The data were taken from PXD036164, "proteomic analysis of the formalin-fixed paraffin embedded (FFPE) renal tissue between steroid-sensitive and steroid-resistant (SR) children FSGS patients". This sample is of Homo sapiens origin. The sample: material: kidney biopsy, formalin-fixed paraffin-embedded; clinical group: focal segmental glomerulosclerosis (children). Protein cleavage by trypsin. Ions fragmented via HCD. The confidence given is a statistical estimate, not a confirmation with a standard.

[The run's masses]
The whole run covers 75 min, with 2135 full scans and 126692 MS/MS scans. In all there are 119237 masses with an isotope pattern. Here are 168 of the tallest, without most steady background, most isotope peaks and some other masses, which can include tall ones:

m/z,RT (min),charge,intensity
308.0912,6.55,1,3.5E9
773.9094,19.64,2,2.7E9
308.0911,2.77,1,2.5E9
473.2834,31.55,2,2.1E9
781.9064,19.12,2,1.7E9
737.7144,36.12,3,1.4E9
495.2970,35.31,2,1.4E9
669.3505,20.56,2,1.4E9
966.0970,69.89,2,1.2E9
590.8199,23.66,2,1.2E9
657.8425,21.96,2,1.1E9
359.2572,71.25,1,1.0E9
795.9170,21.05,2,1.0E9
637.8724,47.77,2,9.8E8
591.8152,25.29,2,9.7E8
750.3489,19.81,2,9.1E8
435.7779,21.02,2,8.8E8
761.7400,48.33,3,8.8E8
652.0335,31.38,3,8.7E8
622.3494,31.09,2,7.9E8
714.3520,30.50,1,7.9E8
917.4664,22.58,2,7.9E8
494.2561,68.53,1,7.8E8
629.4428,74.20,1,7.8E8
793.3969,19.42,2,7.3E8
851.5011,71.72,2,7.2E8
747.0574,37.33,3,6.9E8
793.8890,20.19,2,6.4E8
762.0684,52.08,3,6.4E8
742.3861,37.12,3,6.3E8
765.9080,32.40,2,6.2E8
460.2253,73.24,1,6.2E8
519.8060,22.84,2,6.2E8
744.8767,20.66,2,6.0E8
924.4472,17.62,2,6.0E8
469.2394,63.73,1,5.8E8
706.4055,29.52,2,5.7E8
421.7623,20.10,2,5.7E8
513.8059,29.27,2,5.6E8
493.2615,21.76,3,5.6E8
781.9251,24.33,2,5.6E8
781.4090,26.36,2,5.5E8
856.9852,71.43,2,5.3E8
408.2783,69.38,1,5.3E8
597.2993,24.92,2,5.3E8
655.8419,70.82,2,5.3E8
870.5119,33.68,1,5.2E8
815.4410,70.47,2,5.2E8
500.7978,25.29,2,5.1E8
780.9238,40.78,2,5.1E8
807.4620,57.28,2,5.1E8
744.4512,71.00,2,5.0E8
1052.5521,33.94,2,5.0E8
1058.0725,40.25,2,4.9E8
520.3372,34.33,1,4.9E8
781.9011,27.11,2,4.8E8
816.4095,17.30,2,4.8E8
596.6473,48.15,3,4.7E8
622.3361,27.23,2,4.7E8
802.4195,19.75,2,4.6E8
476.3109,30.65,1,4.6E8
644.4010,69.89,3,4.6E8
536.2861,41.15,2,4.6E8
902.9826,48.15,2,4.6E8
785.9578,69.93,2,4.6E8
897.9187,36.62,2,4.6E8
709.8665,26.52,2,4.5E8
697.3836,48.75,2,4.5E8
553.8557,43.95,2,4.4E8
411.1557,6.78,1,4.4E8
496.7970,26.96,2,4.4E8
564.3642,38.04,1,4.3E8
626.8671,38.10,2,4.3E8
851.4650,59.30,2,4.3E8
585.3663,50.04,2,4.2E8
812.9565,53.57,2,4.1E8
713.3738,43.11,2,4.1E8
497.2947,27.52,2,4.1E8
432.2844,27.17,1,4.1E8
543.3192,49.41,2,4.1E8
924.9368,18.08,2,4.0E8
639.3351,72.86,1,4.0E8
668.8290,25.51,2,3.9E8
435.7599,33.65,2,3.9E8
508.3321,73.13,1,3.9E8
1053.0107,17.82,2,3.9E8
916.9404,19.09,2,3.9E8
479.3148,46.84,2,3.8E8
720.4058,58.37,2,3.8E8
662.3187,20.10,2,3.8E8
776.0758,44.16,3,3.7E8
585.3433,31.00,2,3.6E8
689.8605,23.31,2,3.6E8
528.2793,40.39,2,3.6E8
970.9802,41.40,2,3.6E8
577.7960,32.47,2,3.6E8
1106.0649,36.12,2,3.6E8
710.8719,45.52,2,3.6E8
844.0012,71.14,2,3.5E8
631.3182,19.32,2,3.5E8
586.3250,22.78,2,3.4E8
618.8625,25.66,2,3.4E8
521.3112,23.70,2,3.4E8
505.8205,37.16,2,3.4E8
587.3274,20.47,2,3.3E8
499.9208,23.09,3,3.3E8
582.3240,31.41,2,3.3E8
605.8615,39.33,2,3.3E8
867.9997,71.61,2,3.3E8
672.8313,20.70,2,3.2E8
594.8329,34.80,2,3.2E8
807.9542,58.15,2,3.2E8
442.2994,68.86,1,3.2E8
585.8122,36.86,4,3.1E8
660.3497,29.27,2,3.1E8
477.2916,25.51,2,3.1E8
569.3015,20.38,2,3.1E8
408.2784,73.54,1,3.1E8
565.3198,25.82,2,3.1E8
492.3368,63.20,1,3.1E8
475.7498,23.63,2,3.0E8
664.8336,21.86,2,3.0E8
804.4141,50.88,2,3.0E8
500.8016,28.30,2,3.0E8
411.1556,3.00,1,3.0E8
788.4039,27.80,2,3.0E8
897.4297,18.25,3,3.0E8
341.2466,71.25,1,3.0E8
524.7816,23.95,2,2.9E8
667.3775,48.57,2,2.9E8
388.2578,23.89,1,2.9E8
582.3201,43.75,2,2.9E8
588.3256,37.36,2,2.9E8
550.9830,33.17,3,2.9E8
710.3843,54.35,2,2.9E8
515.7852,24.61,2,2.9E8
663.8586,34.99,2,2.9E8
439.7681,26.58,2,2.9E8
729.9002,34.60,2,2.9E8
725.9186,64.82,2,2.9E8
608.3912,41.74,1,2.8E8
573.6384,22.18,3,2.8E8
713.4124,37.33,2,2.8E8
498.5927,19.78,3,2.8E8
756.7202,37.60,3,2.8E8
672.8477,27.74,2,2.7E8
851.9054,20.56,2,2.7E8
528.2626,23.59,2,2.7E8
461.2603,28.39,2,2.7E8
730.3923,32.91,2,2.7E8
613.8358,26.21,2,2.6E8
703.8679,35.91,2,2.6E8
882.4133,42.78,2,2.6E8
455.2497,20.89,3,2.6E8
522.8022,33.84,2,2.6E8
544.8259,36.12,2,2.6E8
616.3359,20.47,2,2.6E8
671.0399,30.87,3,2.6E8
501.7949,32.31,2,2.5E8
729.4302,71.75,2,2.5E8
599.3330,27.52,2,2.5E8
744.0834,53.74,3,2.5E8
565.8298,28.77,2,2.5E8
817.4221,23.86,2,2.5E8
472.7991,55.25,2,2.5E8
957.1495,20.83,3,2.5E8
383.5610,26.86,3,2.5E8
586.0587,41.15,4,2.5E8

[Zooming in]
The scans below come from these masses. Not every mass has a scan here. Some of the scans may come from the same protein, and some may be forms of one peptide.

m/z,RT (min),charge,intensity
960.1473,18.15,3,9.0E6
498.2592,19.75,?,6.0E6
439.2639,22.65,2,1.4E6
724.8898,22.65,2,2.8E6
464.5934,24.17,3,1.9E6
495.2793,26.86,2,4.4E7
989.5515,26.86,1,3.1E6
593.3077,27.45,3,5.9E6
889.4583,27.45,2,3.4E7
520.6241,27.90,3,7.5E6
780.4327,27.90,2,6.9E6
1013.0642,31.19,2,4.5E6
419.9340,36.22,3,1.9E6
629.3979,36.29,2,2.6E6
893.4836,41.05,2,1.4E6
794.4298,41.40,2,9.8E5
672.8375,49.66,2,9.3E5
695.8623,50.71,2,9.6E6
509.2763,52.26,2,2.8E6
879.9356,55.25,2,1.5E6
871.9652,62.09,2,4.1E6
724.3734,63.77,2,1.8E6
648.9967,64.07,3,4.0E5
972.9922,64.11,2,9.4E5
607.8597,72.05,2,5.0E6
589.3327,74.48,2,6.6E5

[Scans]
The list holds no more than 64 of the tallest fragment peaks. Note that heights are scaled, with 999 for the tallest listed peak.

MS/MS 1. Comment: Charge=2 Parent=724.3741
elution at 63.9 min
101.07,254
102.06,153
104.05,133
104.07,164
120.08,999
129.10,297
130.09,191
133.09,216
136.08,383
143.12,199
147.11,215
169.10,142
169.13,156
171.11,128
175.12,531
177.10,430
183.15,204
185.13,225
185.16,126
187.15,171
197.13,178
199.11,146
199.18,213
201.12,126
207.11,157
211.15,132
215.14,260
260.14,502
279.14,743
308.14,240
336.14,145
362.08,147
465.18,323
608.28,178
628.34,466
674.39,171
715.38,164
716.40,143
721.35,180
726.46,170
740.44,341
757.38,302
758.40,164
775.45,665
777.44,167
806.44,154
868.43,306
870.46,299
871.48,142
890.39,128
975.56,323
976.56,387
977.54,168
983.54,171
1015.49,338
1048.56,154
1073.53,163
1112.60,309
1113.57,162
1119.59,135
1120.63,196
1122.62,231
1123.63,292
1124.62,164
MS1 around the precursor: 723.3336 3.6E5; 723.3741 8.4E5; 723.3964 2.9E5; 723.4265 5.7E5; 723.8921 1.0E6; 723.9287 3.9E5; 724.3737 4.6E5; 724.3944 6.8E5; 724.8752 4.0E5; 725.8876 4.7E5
Marked peaks:
* 175.12 = y1 +R
* 628.34 = y5
* 757.38 = y6 +E
* 870.46 = y7 +L
* 983.54 = y8 +L
* 1112.60 = y9 +E
* 336.14 = b2 +(cam)-FM
* 465.18 = b3 +E
* 177.10 = a1
* 308.14 = a2
* 102.06 = immonium E
* 104.05 = immonium M
* 120.08 = immonium F
Leading candidate: (cam)-FMELLEPLNER, 65%; FM(cam)ELLEPLNER, 5%
Too few site-determining ions to place the modification firmly.
Protein: Spectrin beta chain, non-erythrocytic 1 (SPTBN1, Q01082), if the peptide is right

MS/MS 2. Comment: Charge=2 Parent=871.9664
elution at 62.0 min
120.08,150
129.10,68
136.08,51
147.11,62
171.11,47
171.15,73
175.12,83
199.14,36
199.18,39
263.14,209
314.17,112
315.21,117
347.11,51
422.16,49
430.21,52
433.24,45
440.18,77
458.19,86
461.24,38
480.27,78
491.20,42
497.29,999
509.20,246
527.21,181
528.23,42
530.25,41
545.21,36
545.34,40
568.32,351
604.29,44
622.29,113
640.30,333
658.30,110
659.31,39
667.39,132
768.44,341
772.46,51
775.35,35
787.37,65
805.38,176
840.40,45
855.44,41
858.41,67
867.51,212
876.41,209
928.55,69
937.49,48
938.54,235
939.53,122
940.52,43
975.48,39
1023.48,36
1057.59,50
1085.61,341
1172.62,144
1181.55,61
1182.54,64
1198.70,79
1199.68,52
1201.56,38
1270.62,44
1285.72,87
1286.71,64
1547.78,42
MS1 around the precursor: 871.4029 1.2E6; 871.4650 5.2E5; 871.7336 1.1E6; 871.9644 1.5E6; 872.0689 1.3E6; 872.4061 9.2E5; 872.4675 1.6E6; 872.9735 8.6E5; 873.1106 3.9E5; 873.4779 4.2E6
Marked peaks:
* 175.12 = y1 +R
* 497.29 = y5
* 568.32 = y6 +A
* 667.39 = y7 +V
* 768.44 = y8 +T
* 867.51 = y9 +V
* 938.54 = y10 +A
* 1085.61 = y11 +F
* 1198.70 = y12 +L
* 1285.72 = y13 +S
* 458.19 = b5
* 545.21 = b6 +S
* 658.30 = b7 +L
* 805.38 = b8 +F
* 876.41 = b9 +A
* 975.48 = b10 +V
* 440.18 = b5-18
* 527.21 = b6-18
* 640.30 = b7-18
* 787.37 = b8-18
* 858.41 = b9-18
* 171.11 = AV internal
* 120.08 = immonium F
Leading candidate: (fo)-SSGPTSLFAVTVAPPGAR, 80%
Protein: Heterogeneous nuclear ribonucleoprotein U (HNRNPU, Q00839), if the peptide is right

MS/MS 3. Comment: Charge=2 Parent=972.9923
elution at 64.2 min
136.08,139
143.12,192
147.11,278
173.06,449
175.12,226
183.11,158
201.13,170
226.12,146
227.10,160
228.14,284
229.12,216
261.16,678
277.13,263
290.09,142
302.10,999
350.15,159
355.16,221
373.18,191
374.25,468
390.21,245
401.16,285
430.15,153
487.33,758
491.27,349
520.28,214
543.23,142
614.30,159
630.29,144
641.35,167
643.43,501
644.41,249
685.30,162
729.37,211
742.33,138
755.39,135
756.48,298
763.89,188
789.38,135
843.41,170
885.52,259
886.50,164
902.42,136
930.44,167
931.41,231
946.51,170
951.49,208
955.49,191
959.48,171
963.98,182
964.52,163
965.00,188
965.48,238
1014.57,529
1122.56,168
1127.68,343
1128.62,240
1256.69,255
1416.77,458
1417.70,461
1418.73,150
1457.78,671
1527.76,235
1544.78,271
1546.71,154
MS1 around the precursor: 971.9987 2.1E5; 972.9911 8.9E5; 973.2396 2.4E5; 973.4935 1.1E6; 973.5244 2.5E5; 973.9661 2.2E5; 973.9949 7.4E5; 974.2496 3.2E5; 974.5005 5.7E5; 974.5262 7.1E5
Marked peaks:
* 147.11 = y1 +K
* 261.16 = y2 +N
* 374.25 = y3 +I
* 487.33 = y4 +I
* 1014.57 = y9
* 1127.68 = y10 +I
* 1256.69 = y11 +E
* 1416.77 = y12 +C(cam)
* 1544.78 = y13 +Q
* 173.06 = b2 +GD
* 302.10 = b3 +E
* 401.16 = b4 +V
* 1527.76 = y13-17
* 763.89 = y13-18^2+
* 373.18 = a4
* 963.98 = precursor-18^2+
Leading candidate: GDEVQC(cam)EIEELGVIINK, 99%
Protein: Oxaloacetate tautomerase FAHD2A, mitochondrial (FAHD2A, Q96GK7) (or a close relative)

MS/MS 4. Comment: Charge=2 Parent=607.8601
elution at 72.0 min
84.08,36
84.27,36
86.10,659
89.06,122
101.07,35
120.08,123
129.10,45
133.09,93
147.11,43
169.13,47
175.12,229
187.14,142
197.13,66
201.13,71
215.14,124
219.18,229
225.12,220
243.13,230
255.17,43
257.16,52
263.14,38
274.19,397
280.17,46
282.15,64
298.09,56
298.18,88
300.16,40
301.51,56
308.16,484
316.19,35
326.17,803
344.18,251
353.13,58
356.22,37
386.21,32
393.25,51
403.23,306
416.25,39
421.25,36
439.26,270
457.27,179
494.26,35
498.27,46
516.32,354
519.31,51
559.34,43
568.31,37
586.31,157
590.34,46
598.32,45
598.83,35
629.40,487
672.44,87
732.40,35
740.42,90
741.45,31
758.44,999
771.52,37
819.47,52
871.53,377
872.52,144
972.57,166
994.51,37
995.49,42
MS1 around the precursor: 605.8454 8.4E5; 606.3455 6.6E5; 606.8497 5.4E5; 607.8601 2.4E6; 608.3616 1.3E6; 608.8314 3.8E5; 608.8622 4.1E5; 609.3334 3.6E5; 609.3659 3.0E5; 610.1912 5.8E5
Marked peaks:
* 175.12 = y1 +R
* 274.19 = y2 +V
* 403.23 = y3 +E
* 516.32 = y4 +L
* 629.40 = y5 +L
* 758.44 = y6 +E
* 871.53 = y7 +L
* 972.57 = y8 +T
* 243.13 = b2 +(fo)-LT
* 344.18 = b3 +T
* 457.27 = b4 +L
* 586.31 = b5 +E
* 257.16 = y2-17
* 740.42 = y6-18
* 225.12 = b2-18
* 326.17 = b3-18
* 439.26 = b4-18
* 568.31 = b5-18
* 215.14 = a2
* 316.19 = a3
* 356.22 = LEL internal
* 86.10 = immonium L/I
Leading candidate: (fo)-LTTLELLEVR, 90%
Protein: Spectrin beta chain, non-erythrocytic 1 (SPTBN1, Q01082)

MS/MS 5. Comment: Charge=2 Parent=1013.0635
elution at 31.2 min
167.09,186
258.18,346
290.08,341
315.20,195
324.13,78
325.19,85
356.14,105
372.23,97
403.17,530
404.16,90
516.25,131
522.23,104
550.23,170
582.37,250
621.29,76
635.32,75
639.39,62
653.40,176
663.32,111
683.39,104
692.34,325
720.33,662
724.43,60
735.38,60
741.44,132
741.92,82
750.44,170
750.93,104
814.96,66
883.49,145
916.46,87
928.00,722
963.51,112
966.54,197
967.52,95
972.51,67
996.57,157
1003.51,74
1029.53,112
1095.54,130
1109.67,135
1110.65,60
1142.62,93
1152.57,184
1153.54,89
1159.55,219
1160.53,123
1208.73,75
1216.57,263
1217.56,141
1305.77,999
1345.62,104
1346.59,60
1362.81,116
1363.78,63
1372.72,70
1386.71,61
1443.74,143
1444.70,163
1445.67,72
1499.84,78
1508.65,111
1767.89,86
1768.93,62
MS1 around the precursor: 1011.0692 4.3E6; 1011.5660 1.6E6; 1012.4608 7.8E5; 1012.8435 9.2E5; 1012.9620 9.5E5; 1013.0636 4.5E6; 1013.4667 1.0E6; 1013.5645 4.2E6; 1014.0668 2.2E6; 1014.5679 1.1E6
Marked peaks:
* 639.39 = y6
* 1208.73 = y11
* 1305.77 = y12 +P
* 653.40 = y12^2+
* 1499.84 = y13 +H(cam)
* 750.44 = y13^2+
* 814.96 = y14^2+ +E
* 928.00 = y16^2+ +PE
* 963.51 = y17^2+ +A
* 720.33 = b6
* 1386.71 = b12
* 741.44 = y13-18^2+
* 741.92 = y13-17^2+
* 692.34 = a6
* 356.14 = PEE internal
* 550.23 = PEEH(cam) internal
Leading candidate: VAPEEH(cam)PILLTEAPLNPK, 40%
Protein: POTE ankyrin domain family member E (POTEE, Q6S8J3) (or a close relative), if the peptide is right

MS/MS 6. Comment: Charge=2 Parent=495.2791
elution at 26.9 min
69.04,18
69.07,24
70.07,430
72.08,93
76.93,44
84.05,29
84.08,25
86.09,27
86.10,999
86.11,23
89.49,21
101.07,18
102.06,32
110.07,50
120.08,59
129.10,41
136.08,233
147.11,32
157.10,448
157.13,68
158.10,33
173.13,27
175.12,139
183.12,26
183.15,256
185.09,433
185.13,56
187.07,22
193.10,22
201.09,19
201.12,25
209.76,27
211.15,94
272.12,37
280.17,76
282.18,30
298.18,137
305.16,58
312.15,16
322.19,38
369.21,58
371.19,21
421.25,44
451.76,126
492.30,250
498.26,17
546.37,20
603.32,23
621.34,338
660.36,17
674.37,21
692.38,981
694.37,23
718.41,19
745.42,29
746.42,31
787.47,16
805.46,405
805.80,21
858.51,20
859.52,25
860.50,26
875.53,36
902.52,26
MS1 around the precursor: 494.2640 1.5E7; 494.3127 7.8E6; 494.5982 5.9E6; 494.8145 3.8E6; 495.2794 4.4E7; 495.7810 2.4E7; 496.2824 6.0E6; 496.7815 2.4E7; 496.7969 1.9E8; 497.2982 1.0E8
Marked peaks:
* 175.12 = y1 +R
* 322.19 = y2 +F
* 421.25 = y3 +V
* 492.30 = y4 +A
* 621.34 = y5 +E
* 692.38 = y6 +A
* 805.46 = y7 +I
* 902.52 = y8 +P
* 451.76 = y8^2+
* 185.09 = b2 +SP
* 298.18 = b3 +I
* 369.21 = b4 +A
* 498.26 = b5 +E
* 305.16 = y2-17
* 603.32 = y5-18
* 674.37 = y6-18
* 280.17 = b3-18
* 157.10 = a2
* 157.13 = IA-28 internal
* 183.15 = PI-28 internal
* 185.13 = IA internal
* 201.09 = AE internal
* 211.15 = PI internal
* 282.18 = PIA internal
* 371.19 = AEAV internal
* 70.07 = immonium P
* 72.08 = immonium V
* 84.05 = immonium E-18
* 86.10 = immonium L/I
* 102.06 = immonium E
* 120.08 = immonium F
Leading candidate: SPIAEAVFR, 99%
Protein: Low molecular weight phosphotyrosine protein phosphatase (ACP1, P24666)

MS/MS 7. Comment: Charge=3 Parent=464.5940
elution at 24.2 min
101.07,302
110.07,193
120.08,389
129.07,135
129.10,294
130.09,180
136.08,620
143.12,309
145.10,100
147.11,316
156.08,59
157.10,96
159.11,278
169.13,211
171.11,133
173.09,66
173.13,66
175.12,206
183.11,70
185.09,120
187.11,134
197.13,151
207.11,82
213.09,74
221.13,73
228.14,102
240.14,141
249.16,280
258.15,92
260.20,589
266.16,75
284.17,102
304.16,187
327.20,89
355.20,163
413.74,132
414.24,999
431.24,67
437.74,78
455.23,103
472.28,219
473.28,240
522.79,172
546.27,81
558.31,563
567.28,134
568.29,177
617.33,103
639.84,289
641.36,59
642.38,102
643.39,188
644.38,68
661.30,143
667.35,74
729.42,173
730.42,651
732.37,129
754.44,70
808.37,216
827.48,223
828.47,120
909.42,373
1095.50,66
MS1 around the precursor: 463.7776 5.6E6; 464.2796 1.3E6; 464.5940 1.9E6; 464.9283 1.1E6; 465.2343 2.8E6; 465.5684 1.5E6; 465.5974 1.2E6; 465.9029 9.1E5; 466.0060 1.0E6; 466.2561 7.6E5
Marked peaks:
* 175.12 = y1 +R
* 304.16 = y2 +E
* 617.33 = y5 +LAE
* 437.74 = y7^2+ +K(me)D
* 522.79 = y9^2+ +GL
* 558.31 = y10^2+ +A
* 639.84 = y11^2+ +Y
* 249.16 = a2
* 136.08 = immonium Y
Leading candidate: LYAGLK(me)DLAEER, 65%; LYAGLKD(me)LAEER, 20%
Too few site-determining ions to place the modification firmly.
Protein: Spectrin beta chain, non-erythrocytic 1 (SPTBN1, Q01082)

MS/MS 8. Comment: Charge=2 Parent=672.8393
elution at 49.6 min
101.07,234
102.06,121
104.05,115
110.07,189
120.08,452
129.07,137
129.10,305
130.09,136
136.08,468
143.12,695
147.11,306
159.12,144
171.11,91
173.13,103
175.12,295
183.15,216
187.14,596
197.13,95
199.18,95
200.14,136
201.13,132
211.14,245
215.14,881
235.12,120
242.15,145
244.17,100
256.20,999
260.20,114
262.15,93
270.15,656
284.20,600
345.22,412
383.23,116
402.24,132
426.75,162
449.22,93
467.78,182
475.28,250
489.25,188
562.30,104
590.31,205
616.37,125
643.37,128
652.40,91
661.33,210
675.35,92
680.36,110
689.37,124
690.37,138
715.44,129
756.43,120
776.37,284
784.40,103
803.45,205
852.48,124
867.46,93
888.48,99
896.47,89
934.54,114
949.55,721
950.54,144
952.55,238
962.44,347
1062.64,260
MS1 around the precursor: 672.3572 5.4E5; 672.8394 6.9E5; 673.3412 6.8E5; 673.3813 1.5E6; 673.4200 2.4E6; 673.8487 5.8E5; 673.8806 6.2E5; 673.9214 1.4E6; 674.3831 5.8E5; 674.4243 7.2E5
Marked peaks:
* 175.12 = y1 +R
* 489.25 = y4 +GQE
* 661.33 = y6 +TA
* 776.37 = y7 +D
* 962.44 = y8 +W
* 270.15 = b2 +(fo)-LQ
* 383.23 = b3 +I
* 242.15 = a2
* 101.07 = immonium Q
* 102.06 = immonium E
Leading candidate: (fo)-LQIWDTAGQER, 35%
Protein: Ras-related protein Rab-14 (RAB14, P61106) (or a close relative), if the peptide is right

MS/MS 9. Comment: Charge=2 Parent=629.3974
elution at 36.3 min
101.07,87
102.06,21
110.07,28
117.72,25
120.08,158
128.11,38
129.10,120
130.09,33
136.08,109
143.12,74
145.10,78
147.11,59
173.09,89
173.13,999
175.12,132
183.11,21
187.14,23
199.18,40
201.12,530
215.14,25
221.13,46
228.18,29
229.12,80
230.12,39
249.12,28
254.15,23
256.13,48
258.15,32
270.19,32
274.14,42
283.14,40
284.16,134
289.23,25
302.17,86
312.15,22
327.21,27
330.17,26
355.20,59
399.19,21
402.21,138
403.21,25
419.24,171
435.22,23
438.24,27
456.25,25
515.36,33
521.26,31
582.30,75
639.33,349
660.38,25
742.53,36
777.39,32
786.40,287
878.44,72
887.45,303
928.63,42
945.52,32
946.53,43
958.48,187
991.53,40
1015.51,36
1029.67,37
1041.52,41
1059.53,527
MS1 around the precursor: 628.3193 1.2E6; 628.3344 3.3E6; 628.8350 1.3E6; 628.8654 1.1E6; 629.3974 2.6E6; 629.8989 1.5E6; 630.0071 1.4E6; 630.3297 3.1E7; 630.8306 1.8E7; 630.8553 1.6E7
Marked peaks:
* 147.11 = y1 +K
* 289.23 = y2 +K(me)
* 742.53 = y6
* 928.63 = y8 +SV
* 1029.67 = y9 +T
* 229.12 = b2 +DL
* 330.17 = b3 +T
* 129.10 = y1-18
* 130.09 = y1-17
* 312.15 = b3-18
* 399.19 = b4-18
* 201.12 = a2
* 302.17 = a3
Leading candidate: DLTSVNILLK(me)K, 45%
Protein: Spectrin beta chain, non-erythrocytic 1 (SPTBN1, Q01082) (or a close relative), if the peptide is right

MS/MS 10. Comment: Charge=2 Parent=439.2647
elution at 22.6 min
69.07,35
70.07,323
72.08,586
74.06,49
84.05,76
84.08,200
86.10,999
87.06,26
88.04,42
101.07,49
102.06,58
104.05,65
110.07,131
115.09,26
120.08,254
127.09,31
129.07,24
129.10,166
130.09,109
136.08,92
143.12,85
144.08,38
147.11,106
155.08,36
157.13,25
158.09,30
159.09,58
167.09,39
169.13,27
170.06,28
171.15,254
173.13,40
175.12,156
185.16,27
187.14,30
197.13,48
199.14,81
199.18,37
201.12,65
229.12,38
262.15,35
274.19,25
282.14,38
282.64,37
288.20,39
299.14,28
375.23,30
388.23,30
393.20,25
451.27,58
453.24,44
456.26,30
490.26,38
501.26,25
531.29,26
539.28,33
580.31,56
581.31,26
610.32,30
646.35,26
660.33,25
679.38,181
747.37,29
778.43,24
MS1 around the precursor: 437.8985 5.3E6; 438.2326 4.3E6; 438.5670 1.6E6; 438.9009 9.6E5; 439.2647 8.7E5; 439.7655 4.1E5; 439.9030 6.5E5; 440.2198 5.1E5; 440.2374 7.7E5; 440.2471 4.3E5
Marked peaks:
* 175.12 = y1 +R
* 288.20 = y2 +L
* 451.27 = y3 +Y
* 580.31 = y4 +E
* 679.38 = y5 +V
* 199.14 = b2 +VV
* 158.09 = y1-17
* 171.15 = a2
* 201.12 = VE-28 internal
* 229.12 = VE internal
* 72.08 = immonium V
* 84.05 = immonium E-18
* 86.10 = immonium L/I
* 102.06 = immonium E
* 136.08 = immonium Y
Leading candidate: VVVEYLR, 99%
Protein: Exocyst complex component 3 (EXOC3, O60645)

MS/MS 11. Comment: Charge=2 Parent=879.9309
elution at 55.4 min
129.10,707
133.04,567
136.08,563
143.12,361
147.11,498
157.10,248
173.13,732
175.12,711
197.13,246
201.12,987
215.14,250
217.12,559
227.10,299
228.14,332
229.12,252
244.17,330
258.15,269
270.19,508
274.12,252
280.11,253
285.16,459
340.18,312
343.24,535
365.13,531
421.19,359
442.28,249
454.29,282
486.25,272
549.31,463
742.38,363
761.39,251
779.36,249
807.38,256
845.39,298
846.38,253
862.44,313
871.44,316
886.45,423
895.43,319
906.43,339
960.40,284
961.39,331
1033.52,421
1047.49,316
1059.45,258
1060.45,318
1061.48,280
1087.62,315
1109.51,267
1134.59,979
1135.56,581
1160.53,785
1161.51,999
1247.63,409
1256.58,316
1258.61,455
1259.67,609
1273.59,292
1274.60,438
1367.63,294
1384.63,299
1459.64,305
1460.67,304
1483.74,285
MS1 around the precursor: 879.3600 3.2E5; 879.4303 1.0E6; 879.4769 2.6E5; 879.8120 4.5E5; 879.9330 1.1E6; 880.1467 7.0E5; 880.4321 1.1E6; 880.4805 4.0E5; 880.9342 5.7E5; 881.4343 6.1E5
Marked peaks:
* 147.11 = y1 +K
* 343.24 = y3 +PV
* 886.45 = y7
* 1033.52 = y8 +F
* 1247.63 = y10 +IT
* 365.13 = b3 +GFC(cam)
* 129.10 = y1-18
* 133.04 = immonium C(cam)
Leading candidate: GFC(cam)FITFK(fo)EEEPVK, 40%
Protein: Heterogeneous nuclear ribonucleoprotein D0 (HNRNPD, Q14103), if the peptide is right

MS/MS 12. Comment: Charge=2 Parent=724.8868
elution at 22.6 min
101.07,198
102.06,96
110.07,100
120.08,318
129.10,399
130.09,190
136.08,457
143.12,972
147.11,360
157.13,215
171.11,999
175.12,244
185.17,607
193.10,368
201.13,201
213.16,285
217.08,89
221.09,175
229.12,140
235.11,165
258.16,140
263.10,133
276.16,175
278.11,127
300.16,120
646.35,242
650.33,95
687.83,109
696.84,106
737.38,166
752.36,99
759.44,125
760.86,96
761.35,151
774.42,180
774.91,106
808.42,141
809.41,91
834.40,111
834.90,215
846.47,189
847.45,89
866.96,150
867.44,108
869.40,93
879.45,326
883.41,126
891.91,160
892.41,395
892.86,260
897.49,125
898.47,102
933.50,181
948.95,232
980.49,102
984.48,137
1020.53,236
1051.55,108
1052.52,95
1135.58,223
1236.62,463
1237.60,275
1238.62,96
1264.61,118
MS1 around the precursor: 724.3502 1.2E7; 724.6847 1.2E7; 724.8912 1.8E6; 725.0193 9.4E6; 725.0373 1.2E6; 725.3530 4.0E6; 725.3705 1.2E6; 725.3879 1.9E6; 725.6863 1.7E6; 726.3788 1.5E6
Marked peaks:
* 175.12 = y1 +R
* 646.35 = y6
* 759.44 = y7 +L
* 846.47 = y8 +S
* 933.50 = y9 +S
* 1020.53 = y10 +S
* 1236.62 = y12 +TD
* 213.16 = b2 +IV
* 185.17 = a2
* 102.06 = immonium E
Leading candidate: IVTDSSSLSAEAIR, 99%
Protein: Spectrin beta chain, non-erythrocytic 1 (SPTBN1, Q01082)

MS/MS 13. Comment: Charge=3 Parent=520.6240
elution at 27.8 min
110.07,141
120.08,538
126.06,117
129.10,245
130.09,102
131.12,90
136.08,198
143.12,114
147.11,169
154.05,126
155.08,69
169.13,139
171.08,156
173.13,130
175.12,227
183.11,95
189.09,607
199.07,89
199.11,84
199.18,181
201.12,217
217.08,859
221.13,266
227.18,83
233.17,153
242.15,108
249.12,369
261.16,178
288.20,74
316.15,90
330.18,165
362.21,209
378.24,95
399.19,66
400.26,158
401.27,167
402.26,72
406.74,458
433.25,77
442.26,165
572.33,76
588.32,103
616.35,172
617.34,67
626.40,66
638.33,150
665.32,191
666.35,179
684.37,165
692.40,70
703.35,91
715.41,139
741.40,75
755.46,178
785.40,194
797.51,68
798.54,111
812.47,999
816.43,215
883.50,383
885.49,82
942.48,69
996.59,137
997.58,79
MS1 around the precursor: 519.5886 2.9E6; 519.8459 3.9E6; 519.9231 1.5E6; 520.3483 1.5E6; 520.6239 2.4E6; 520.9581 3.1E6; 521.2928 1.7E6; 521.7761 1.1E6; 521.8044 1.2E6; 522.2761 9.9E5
Marked peaks:
* 147.11 = y1 +K
* 616.35 = y5
* 715.41 = y6 +V
* 812.47 = y7 +P
* 406.74 = y7^2+
* 883.50 = y8 +A
* 442.26 = y8^2+
* 996.59 = y9 +L
* 572.33 = y10^2+ +F
* 217.08 = b2 +SE
* 316.15 = b3 +V
* 129.10 = y1-18
* 130.09 = y1-17
* 433.25 = y8-18^2+
* 199.07 = b2-18
* 399.19 = b4-18
* 189.09 = a2
* 173.13 = VT-28 internal
* 183.11 = VT-18 internal
* 201.12 = VT internal
* 221.13 = TF-28 internal
* 233.17 = FL-28 internal
* 249.12 = TF internal
* 261.16 = FL internal
* 362.21 = TFL internal
* 120.08 = immonium F
Leading candidate: SEVTFLAPVTRPDK, 99%
Protein: Oxaloacetate tautomerase FAHD2A, mitochondrial (FAHD2A, Q96GK7)

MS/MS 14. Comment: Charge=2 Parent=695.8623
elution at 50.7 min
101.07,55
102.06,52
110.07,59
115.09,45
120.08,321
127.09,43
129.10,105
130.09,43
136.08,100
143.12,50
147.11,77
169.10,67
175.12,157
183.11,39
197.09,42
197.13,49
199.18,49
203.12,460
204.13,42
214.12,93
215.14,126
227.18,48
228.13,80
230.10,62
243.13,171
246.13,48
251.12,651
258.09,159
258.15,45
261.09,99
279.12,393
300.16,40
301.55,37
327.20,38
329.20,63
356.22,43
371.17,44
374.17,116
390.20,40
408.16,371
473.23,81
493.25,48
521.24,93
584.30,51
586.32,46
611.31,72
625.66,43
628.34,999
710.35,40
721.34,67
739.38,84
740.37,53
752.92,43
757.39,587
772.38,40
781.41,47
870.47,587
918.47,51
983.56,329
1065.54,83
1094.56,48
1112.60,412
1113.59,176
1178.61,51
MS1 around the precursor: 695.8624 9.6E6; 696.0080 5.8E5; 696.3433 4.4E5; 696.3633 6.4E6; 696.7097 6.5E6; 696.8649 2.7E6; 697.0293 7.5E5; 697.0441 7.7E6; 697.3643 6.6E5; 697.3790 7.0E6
Marked peaks:
* 175.12 = y1 +R
* 628.34 = y5
* 757.39 = y6 +E
* 870.47 = y7 +L
* 983.56 = y8 +L
* 1112.60 = y9 +E
* 279.12 = b2 +FM
* 408.16 = b3 +E
* 521.24 = b4 +L
* 611.31 = y5-17
* 739.38 = y6-18
* 251.12 = a2
* 199.18 = LL-28 internal
* 215.14 = EL-28 internal
* 227.18 = LL internal
* 228.13 = LN internal
* 243.13 = EL internal
* 261.09 = ME internal
* 356.22 = ELL internal
* 102.06 = immonium E
* 120.08 = immonium F
Leading candidate: FMELLEPLNER, 99%
Protein: Spectrin beta chain, non-erythrocytic 1 (SPTBN1, Q01082)

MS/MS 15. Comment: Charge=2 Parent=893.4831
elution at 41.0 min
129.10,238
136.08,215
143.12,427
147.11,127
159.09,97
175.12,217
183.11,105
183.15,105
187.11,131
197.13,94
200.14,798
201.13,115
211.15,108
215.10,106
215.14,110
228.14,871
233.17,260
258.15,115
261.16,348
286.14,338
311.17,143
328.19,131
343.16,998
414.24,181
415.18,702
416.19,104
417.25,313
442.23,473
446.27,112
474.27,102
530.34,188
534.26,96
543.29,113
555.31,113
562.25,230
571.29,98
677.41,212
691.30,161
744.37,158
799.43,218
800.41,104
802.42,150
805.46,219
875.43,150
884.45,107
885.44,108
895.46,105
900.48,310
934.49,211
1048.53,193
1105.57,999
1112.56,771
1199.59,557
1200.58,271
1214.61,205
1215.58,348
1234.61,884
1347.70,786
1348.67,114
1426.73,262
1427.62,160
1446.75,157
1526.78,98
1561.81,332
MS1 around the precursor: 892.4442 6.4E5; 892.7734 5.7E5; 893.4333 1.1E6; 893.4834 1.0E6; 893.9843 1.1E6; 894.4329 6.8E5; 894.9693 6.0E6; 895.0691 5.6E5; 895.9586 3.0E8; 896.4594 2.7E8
Marked peaks:
* 175.12 = y1 +R
* 799.43 = y6
* 900.48 = y7 +T
* 1112.56 = y9 +PD
* 1199.59 = y10 +S
* 1426.73 = y13 +GGL
* 261.16 = b2 +IF
* 417.25 = b4 +VG
* 474.27 = b5 +G
* 555.31 = y4-18
* 233.17 = a2
* 884.45 = precursor-18^2+
* 228.14 = GGL internal
* 415.18 = EEK(fo) internal
Leading candidate: IFVGGLSPDTPEEK(fo)IR, 90%
Protein: Heterogeneous nuclear ribonucleoprotein D0 (HNRNPD, Q14103)

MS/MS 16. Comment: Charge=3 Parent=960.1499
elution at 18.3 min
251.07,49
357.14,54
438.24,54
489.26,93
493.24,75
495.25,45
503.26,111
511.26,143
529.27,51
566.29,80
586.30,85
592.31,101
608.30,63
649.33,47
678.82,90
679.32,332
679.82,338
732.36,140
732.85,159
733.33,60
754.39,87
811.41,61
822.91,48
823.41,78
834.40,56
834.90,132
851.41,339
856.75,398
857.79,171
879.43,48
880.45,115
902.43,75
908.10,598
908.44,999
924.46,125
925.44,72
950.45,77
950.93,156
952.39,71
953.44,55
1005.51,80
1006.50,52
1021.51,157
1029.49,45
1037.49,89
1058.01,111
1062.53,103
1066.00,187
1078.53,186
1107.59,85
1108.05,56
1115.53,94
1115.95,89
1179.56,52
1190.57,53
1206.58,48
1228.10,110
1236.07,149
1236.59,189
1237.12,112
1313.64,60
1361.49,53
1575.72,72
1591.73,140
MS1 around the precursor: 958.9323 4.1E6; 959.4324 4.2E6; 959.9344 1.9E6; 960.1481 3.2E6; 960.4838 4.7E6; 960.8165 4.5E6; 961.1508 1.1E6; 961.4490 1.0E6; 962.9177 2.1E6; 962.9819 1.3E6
Marked peaks: no assignments
Leading candidate: no reliable match

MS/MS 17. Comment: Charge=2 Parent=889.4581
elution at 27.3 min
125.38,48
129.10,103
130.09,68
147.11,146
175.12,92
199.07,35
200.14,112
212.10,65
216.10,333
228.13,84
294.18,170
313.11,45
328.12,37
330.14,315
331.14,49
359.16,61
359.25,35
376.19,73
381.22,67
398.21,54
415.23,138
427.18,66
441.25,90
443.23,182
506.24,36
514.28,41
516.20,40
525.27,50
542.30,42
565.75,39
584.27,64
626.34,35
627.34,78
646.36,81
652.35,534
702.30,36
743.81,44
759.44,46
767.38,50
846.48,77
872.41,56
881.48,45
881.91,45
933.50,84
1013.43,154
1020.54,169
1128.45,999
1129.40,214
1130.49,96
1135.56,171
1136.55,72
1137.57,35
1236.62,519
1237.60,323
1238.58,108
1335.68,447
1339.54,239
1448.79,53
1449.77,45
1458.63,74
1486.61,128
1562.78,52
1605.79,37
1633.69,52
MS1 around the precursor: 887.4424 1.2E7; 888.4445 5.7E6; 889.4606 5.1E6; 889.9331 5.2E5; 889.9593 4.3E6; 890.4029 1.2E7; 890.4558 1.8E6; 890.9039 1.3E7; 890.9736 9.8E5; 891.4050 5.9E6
Against scan 12, this peptide measures about 329.14 Da heavier. Shared peaks include that scan's y1, y6, y7, y8, y9, y10 and y12. Shifted by that mass: that scan's b2 to 542.30 (b5 here).
Marked peaks:
* 175.12 = y1 +R
* 359.25 = y3 +AI
* 646.36 = y6 +SAE
* 759.44 = y7 +L
* 846.48 = y8 +S
* 933.50 = y9 +S
* 1020.54 = y10 +S
* 1135.56 = y11 +D
* 1236.62 = y12 +T
* 1335.68 = y13 +V
* 1448.79 = y14 +I
* 216.10 = b2 +SQ
* 330.14 = b3 +N
* 443.23 = b4 +I
* 542.30 = b5 +V
* 199.07 = b2-17
* 313.11 = b3-17
* 525.27 = b5-17
* 415.23 = a4
* 359.16 = SAEA internal
Leading candidate: SQNIVTDSSSLSAEAIR, 99%
Protein: Spectrin beta chain, non-erythrocytic 1 (SPTBN1, Q01082)

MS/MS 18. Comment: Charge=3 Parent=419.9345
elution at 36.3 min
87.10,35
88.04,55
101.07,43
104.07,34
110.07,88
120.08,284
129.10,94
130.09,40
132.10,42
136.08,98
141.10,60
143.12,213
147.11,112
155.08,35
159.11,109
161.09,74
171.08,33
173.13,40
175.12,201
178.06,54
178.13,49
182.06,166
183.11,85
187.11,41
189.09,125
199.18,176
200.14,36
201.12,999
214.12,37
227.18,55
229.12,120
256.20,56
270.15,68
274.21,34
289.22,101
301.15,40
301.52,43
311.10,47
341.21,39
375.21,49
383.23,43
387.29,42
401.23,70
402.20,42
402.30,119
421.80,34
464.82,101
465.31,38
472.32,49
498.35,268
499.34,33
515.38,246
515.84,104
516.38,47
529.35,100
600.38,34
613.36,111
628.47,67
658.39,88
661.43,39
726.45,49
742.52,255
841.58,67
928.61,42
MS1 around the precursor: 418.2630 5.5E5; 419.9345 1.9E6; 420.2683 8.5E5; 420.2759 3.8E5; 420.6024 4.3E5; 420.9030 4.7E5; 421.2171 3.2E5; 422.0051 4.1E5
Marked peaks:
* 147.11 = y1 +K
* 289.22 = y2 +K(me)
* 402.30 = y3 +L
* 628.47 = y5 +IL
* 742.52 = y6 +N
* 841.58 = y7 +V
* 928.61 = y8 +S
* 464.82 = y8^2+
* 229.12 = b2 +DL
* 129.10 = y1-18
* 130.09 = y1-17
* 88.04 = a1
* 201.12 = a2
* 301.15 = SVN internal
Leading candidate: DLTSVNILLK(me)K, 90%
Protein: Spectrin beta chain, non-erythrocytic 1 (SPTBN1, Q01082) (or a close relative)

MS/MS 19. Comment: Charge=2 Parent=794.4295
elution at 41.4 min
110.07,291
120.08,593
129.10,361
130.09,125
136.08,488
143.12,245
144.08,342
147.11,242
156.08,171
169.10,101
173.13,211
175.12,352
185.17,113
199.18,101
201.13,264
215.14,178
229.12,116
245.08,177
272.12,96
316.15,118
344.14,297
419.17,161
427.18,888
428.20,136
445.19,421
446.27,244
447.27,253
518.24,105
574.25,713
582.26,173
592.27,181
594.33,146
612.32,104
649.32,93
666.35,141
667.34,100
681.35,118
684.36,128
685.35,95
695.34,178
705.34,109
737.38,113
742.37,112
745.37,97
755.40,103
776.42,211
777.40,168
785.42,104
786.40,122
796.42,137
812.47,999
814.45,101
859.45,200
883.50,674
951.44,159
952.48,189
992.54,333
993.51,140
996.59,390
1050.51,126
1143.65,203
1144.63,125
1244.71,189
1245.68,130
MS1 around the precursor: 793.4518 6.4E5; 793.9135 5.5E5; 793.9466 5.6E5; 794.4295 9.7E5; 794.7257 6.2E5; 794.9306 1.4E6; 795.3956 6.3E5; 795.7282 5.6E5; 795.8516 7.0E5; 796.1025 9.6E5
Relative to scan 13, the neutral mass is about 27.99 Da heavier. The peaks in common include scan 13's y1, y7, y8 and y9. Moved by the same mass: scan 13's b2 to 245.08, b3 to 344.14.
Marked peaks:
* 147.11 = y1 +K
* 812.47 = y7
* 883.50 = y8 +A
* 996.59 = y9 +L
* 1143.65 = y10 +F
* 1244.71 = y11 +T
* 245.08 = b2 +(fo)-SE
* 344.14 = b3 +V
* 445.19 = b4 +T
* 592.27 = b5 +F
* 705.34 = b6 +L
* 129.10 = y1-18
* 130.09 = y1-17
* 427.18 = b4-18
* 574.25 = b5-18
* 316.15 = a3
* 785.42 = precursor-18^2+
* 169.10 = AP internal
* 173.13 = VT-28 internal
* 201.13 = VT internal
* 229.12 = EV internal
* 120.08 = immonium F
Leading candidate: (fo)-SEVTFLAPVTRPDK, 90%
Protein: Oxaloacetate tautomerase FAHD2A, mitochondrial (FAHD2A, Q96GK7)

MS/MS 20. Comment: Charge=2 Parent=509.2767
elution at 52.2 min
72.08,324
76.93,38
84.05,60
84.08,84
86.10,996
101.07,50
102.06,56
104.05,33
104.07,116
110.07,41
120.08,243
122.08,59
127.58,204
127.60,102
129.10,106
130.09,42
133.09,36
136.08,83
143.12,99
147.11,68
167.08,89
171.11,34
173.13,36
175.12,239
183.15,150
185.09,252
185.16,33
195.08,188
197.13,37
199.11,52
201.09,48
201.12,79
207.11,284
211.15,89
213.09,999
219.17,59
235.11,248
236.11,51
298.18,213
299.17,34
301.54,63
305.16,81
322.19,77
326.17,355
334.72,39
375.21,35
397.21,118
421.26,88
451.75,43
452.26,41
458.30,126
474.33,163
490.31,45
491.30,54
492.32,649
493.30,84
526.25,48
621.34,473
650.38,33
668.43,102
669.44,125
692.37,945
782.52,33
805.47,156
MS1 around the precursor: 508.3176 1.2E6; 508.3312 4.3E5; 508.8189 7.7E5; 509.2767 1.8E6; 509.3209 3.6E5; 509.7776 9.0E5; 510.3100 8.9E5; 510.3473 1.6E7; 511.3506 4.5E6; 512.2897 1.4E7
Against scan 6, this peptide measures about 28.00 Da heavier. Shared peaks include scan 6's y1, y2, y3, y5, y6, y7 and y8^2+. Moved by the same mass: scan 6's b2 to 213.09, b3 to 326.17, b4 to 397.21, b5 to 526.25.
Marked peaks:
* 175.12 = y1 +R
* 322.19 = y2 +F
* 421.26 = y3 +V
* 621.34 = y5 +EA
* 692.37 = y6 +A
* 805.47 = y7 +I
* 451.75 = y8^2+ +P
* 213.09 = b2 +(fo)-SP
* 326.17 = b3 +I
* 397.21 = b4 +A
* 526.25 = b5 +E
* 305.16 = y2-17
* 195.08 = b2-18
* 185.09 = a2
* 298.18 = a3
* 143.12 = AV-28 internal
* 171.11 = AV internal
* 183.15 = PI-28 internal
* 201.09 = AE internal
* 211.15 = PI internal
* 72.08 = immonium V
* 84.05 = immonium E-18
* 86.10 = immonium L/I
* 102.06 = immonium E
* 120.08 = immonium F
Leading candidate: (fo)-SPIAEAVFR, 90%
Protein: Low molecular weight phosphotyrosine protein phosphatase (ACP1, P24666)

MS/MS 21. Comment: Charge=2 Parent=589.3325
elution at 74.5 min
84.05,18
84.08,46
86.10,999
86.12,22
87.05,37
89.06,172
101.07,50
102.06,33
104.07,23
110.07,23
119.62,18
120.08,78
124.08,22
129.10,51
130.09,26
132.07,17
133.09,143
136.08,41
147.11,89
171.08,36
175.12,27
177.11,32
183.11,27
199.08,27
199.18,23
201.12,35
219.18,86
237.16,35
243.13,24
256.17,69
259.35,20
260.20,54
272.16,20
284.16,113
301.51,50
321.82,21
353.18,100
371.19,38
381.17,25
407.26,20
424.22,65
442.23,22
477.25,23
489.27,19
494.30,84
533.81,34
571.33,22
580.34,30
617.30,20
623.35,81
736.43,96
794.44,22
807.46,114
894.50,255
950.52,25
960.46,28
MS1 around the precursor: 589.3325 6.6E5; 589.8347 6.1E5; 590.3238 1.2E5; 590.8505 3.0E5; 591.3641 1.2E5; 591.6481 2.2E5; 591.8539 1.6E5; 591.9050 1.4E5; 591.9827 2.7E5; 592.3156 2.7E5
Marked peaks:
* 147.11 = y1 +K
* 260.20 = y2 +L
* 407.26 = y3 +F
* 494.30 = y4 +S
* 736.43 = y6 +LE
* 807.46 = y7 +A
* 894.50 = y8 +S
* 171.08 = b2 +(fo)-AA
* 284.16 = b3 +L
* 442.23 = b5 +SA
* 129.10 = y1-18
* 130.09 = y1-17
* 353.18 = b4-18
* 424.22 = b5-18
* 256.17 = a3
* 183.11 = LS-18 internal
* 201.12 = LS internal
* 243.13 = LE internal
* 272.16 = ALS internal
* 84.05 = immonium E-18
* 84.08 = immonium K-17
* 86.10 = immonium L/I
* 102.06 = immonium E
* 120.08 = immonium F
Leading candidate: (fo)-AALSALESFLK, 85%
Protein: DNA-dependent protein kinase catalytic subunit (PRKDC, P78527)

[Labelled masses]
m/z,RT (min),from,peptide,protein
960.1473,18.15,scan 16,unknown,-
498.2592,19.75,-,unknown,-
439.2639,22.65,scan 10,VVVEYLR,EXOC3
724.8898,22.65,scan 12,IVTDSSSLSAEAIR,SPTBN1
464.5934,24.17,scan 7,LYAGLK(me)DLAEER (site uncertain),SPTBN1
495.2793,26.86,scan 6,SPIAEAVFR,ACP1
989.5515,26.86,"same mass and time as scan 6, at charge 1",SPIAEAVFR,ACP1
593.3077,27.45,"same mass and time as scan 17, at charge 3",SQNIVTDSSSLSAEAIR,SPTBN1
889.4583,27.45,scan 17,SQNIVTDSSSLSAEAIR,SPTBN1
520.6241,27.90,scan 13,SEVTFLAPVTRPDK,FAHD2A
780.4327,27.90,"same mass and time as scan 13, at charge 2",SEVTFLAPVTRPDK,FAHD2A
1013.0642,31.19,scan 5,VAPEEH(cam)PILLTEAPLNPK (only a guess),"POTEE (or a close relative), if the peptide is right"
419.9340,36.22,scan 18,DLTSVNILLK(me)K,SPTBN1 (or a close relative)
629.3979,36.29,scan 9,DLTSVNILLK(me)K (only a guess),"SPTBN1 (or a close relative), if the peptide is right"
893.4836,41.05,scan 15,IFVGGLSPDTPEEK(fo)IR,HNRNPD
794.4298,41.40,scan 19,(fo)-SEVTFLAPVTRPDK,FAHD2A
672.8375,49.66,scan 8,(fo)-LQIWDTAGQER (only a guess),"RAB14 (or a close relative), if the peptide is right"
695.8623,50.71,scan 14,FMELLEPLNER,SPTBN1
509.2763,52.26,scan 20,(fo)-SPIAEAVFR,ACP1
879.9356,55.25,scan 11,GFC(cam)FITFK(fo)EEEPVK (only a guess),"HNRNPD, if the peptide is right"
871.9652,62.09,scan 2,(fo)-SSGPTSLFAVTVAPPGAR (uncertain),"HNRNPU, if the peptide is right"
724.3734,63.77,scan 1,(cam)-FMELLEPLNER (uncertain),"SPTBN1, if the peptide is right"
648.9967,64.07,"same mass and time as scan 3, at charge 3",GDEVQC(cam)EIEELGVIINK,FAHD2A (or a close relative)
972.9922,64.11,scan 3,GDEVQC(cam)EIEELGVIINK,FAHD2A (or a close relative)
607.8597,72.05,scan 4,(fo)-LTTLELLEVR,SPTBN1
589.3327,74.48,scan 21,(fo)-AALSALESFLK,PRKDC

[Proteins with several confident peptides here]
- Scans 3, 13 and 19: 2 peptides of Oxaloacetate tautomerase FAHD2A, mitochondrial (FAHD2A, Q96GK7). These scans cover residues 94-107 and 296-312 of its 314 residues. 1 of the peptides could also come from a close relative.
- Scans 4, 7, 12, 14, 17 and 18: 6 peptides of Spectrin beta chain, non-erythrocytic 1 (SPTBN1, Q01082). These scans cover residues 1411-1421, 1467-1477, 1548-1564, 1679-1690 and 2079-2088 of its 2364 residues. 1 of the peptides could also come from a close relative. Scans 1 and 9 may belong here too.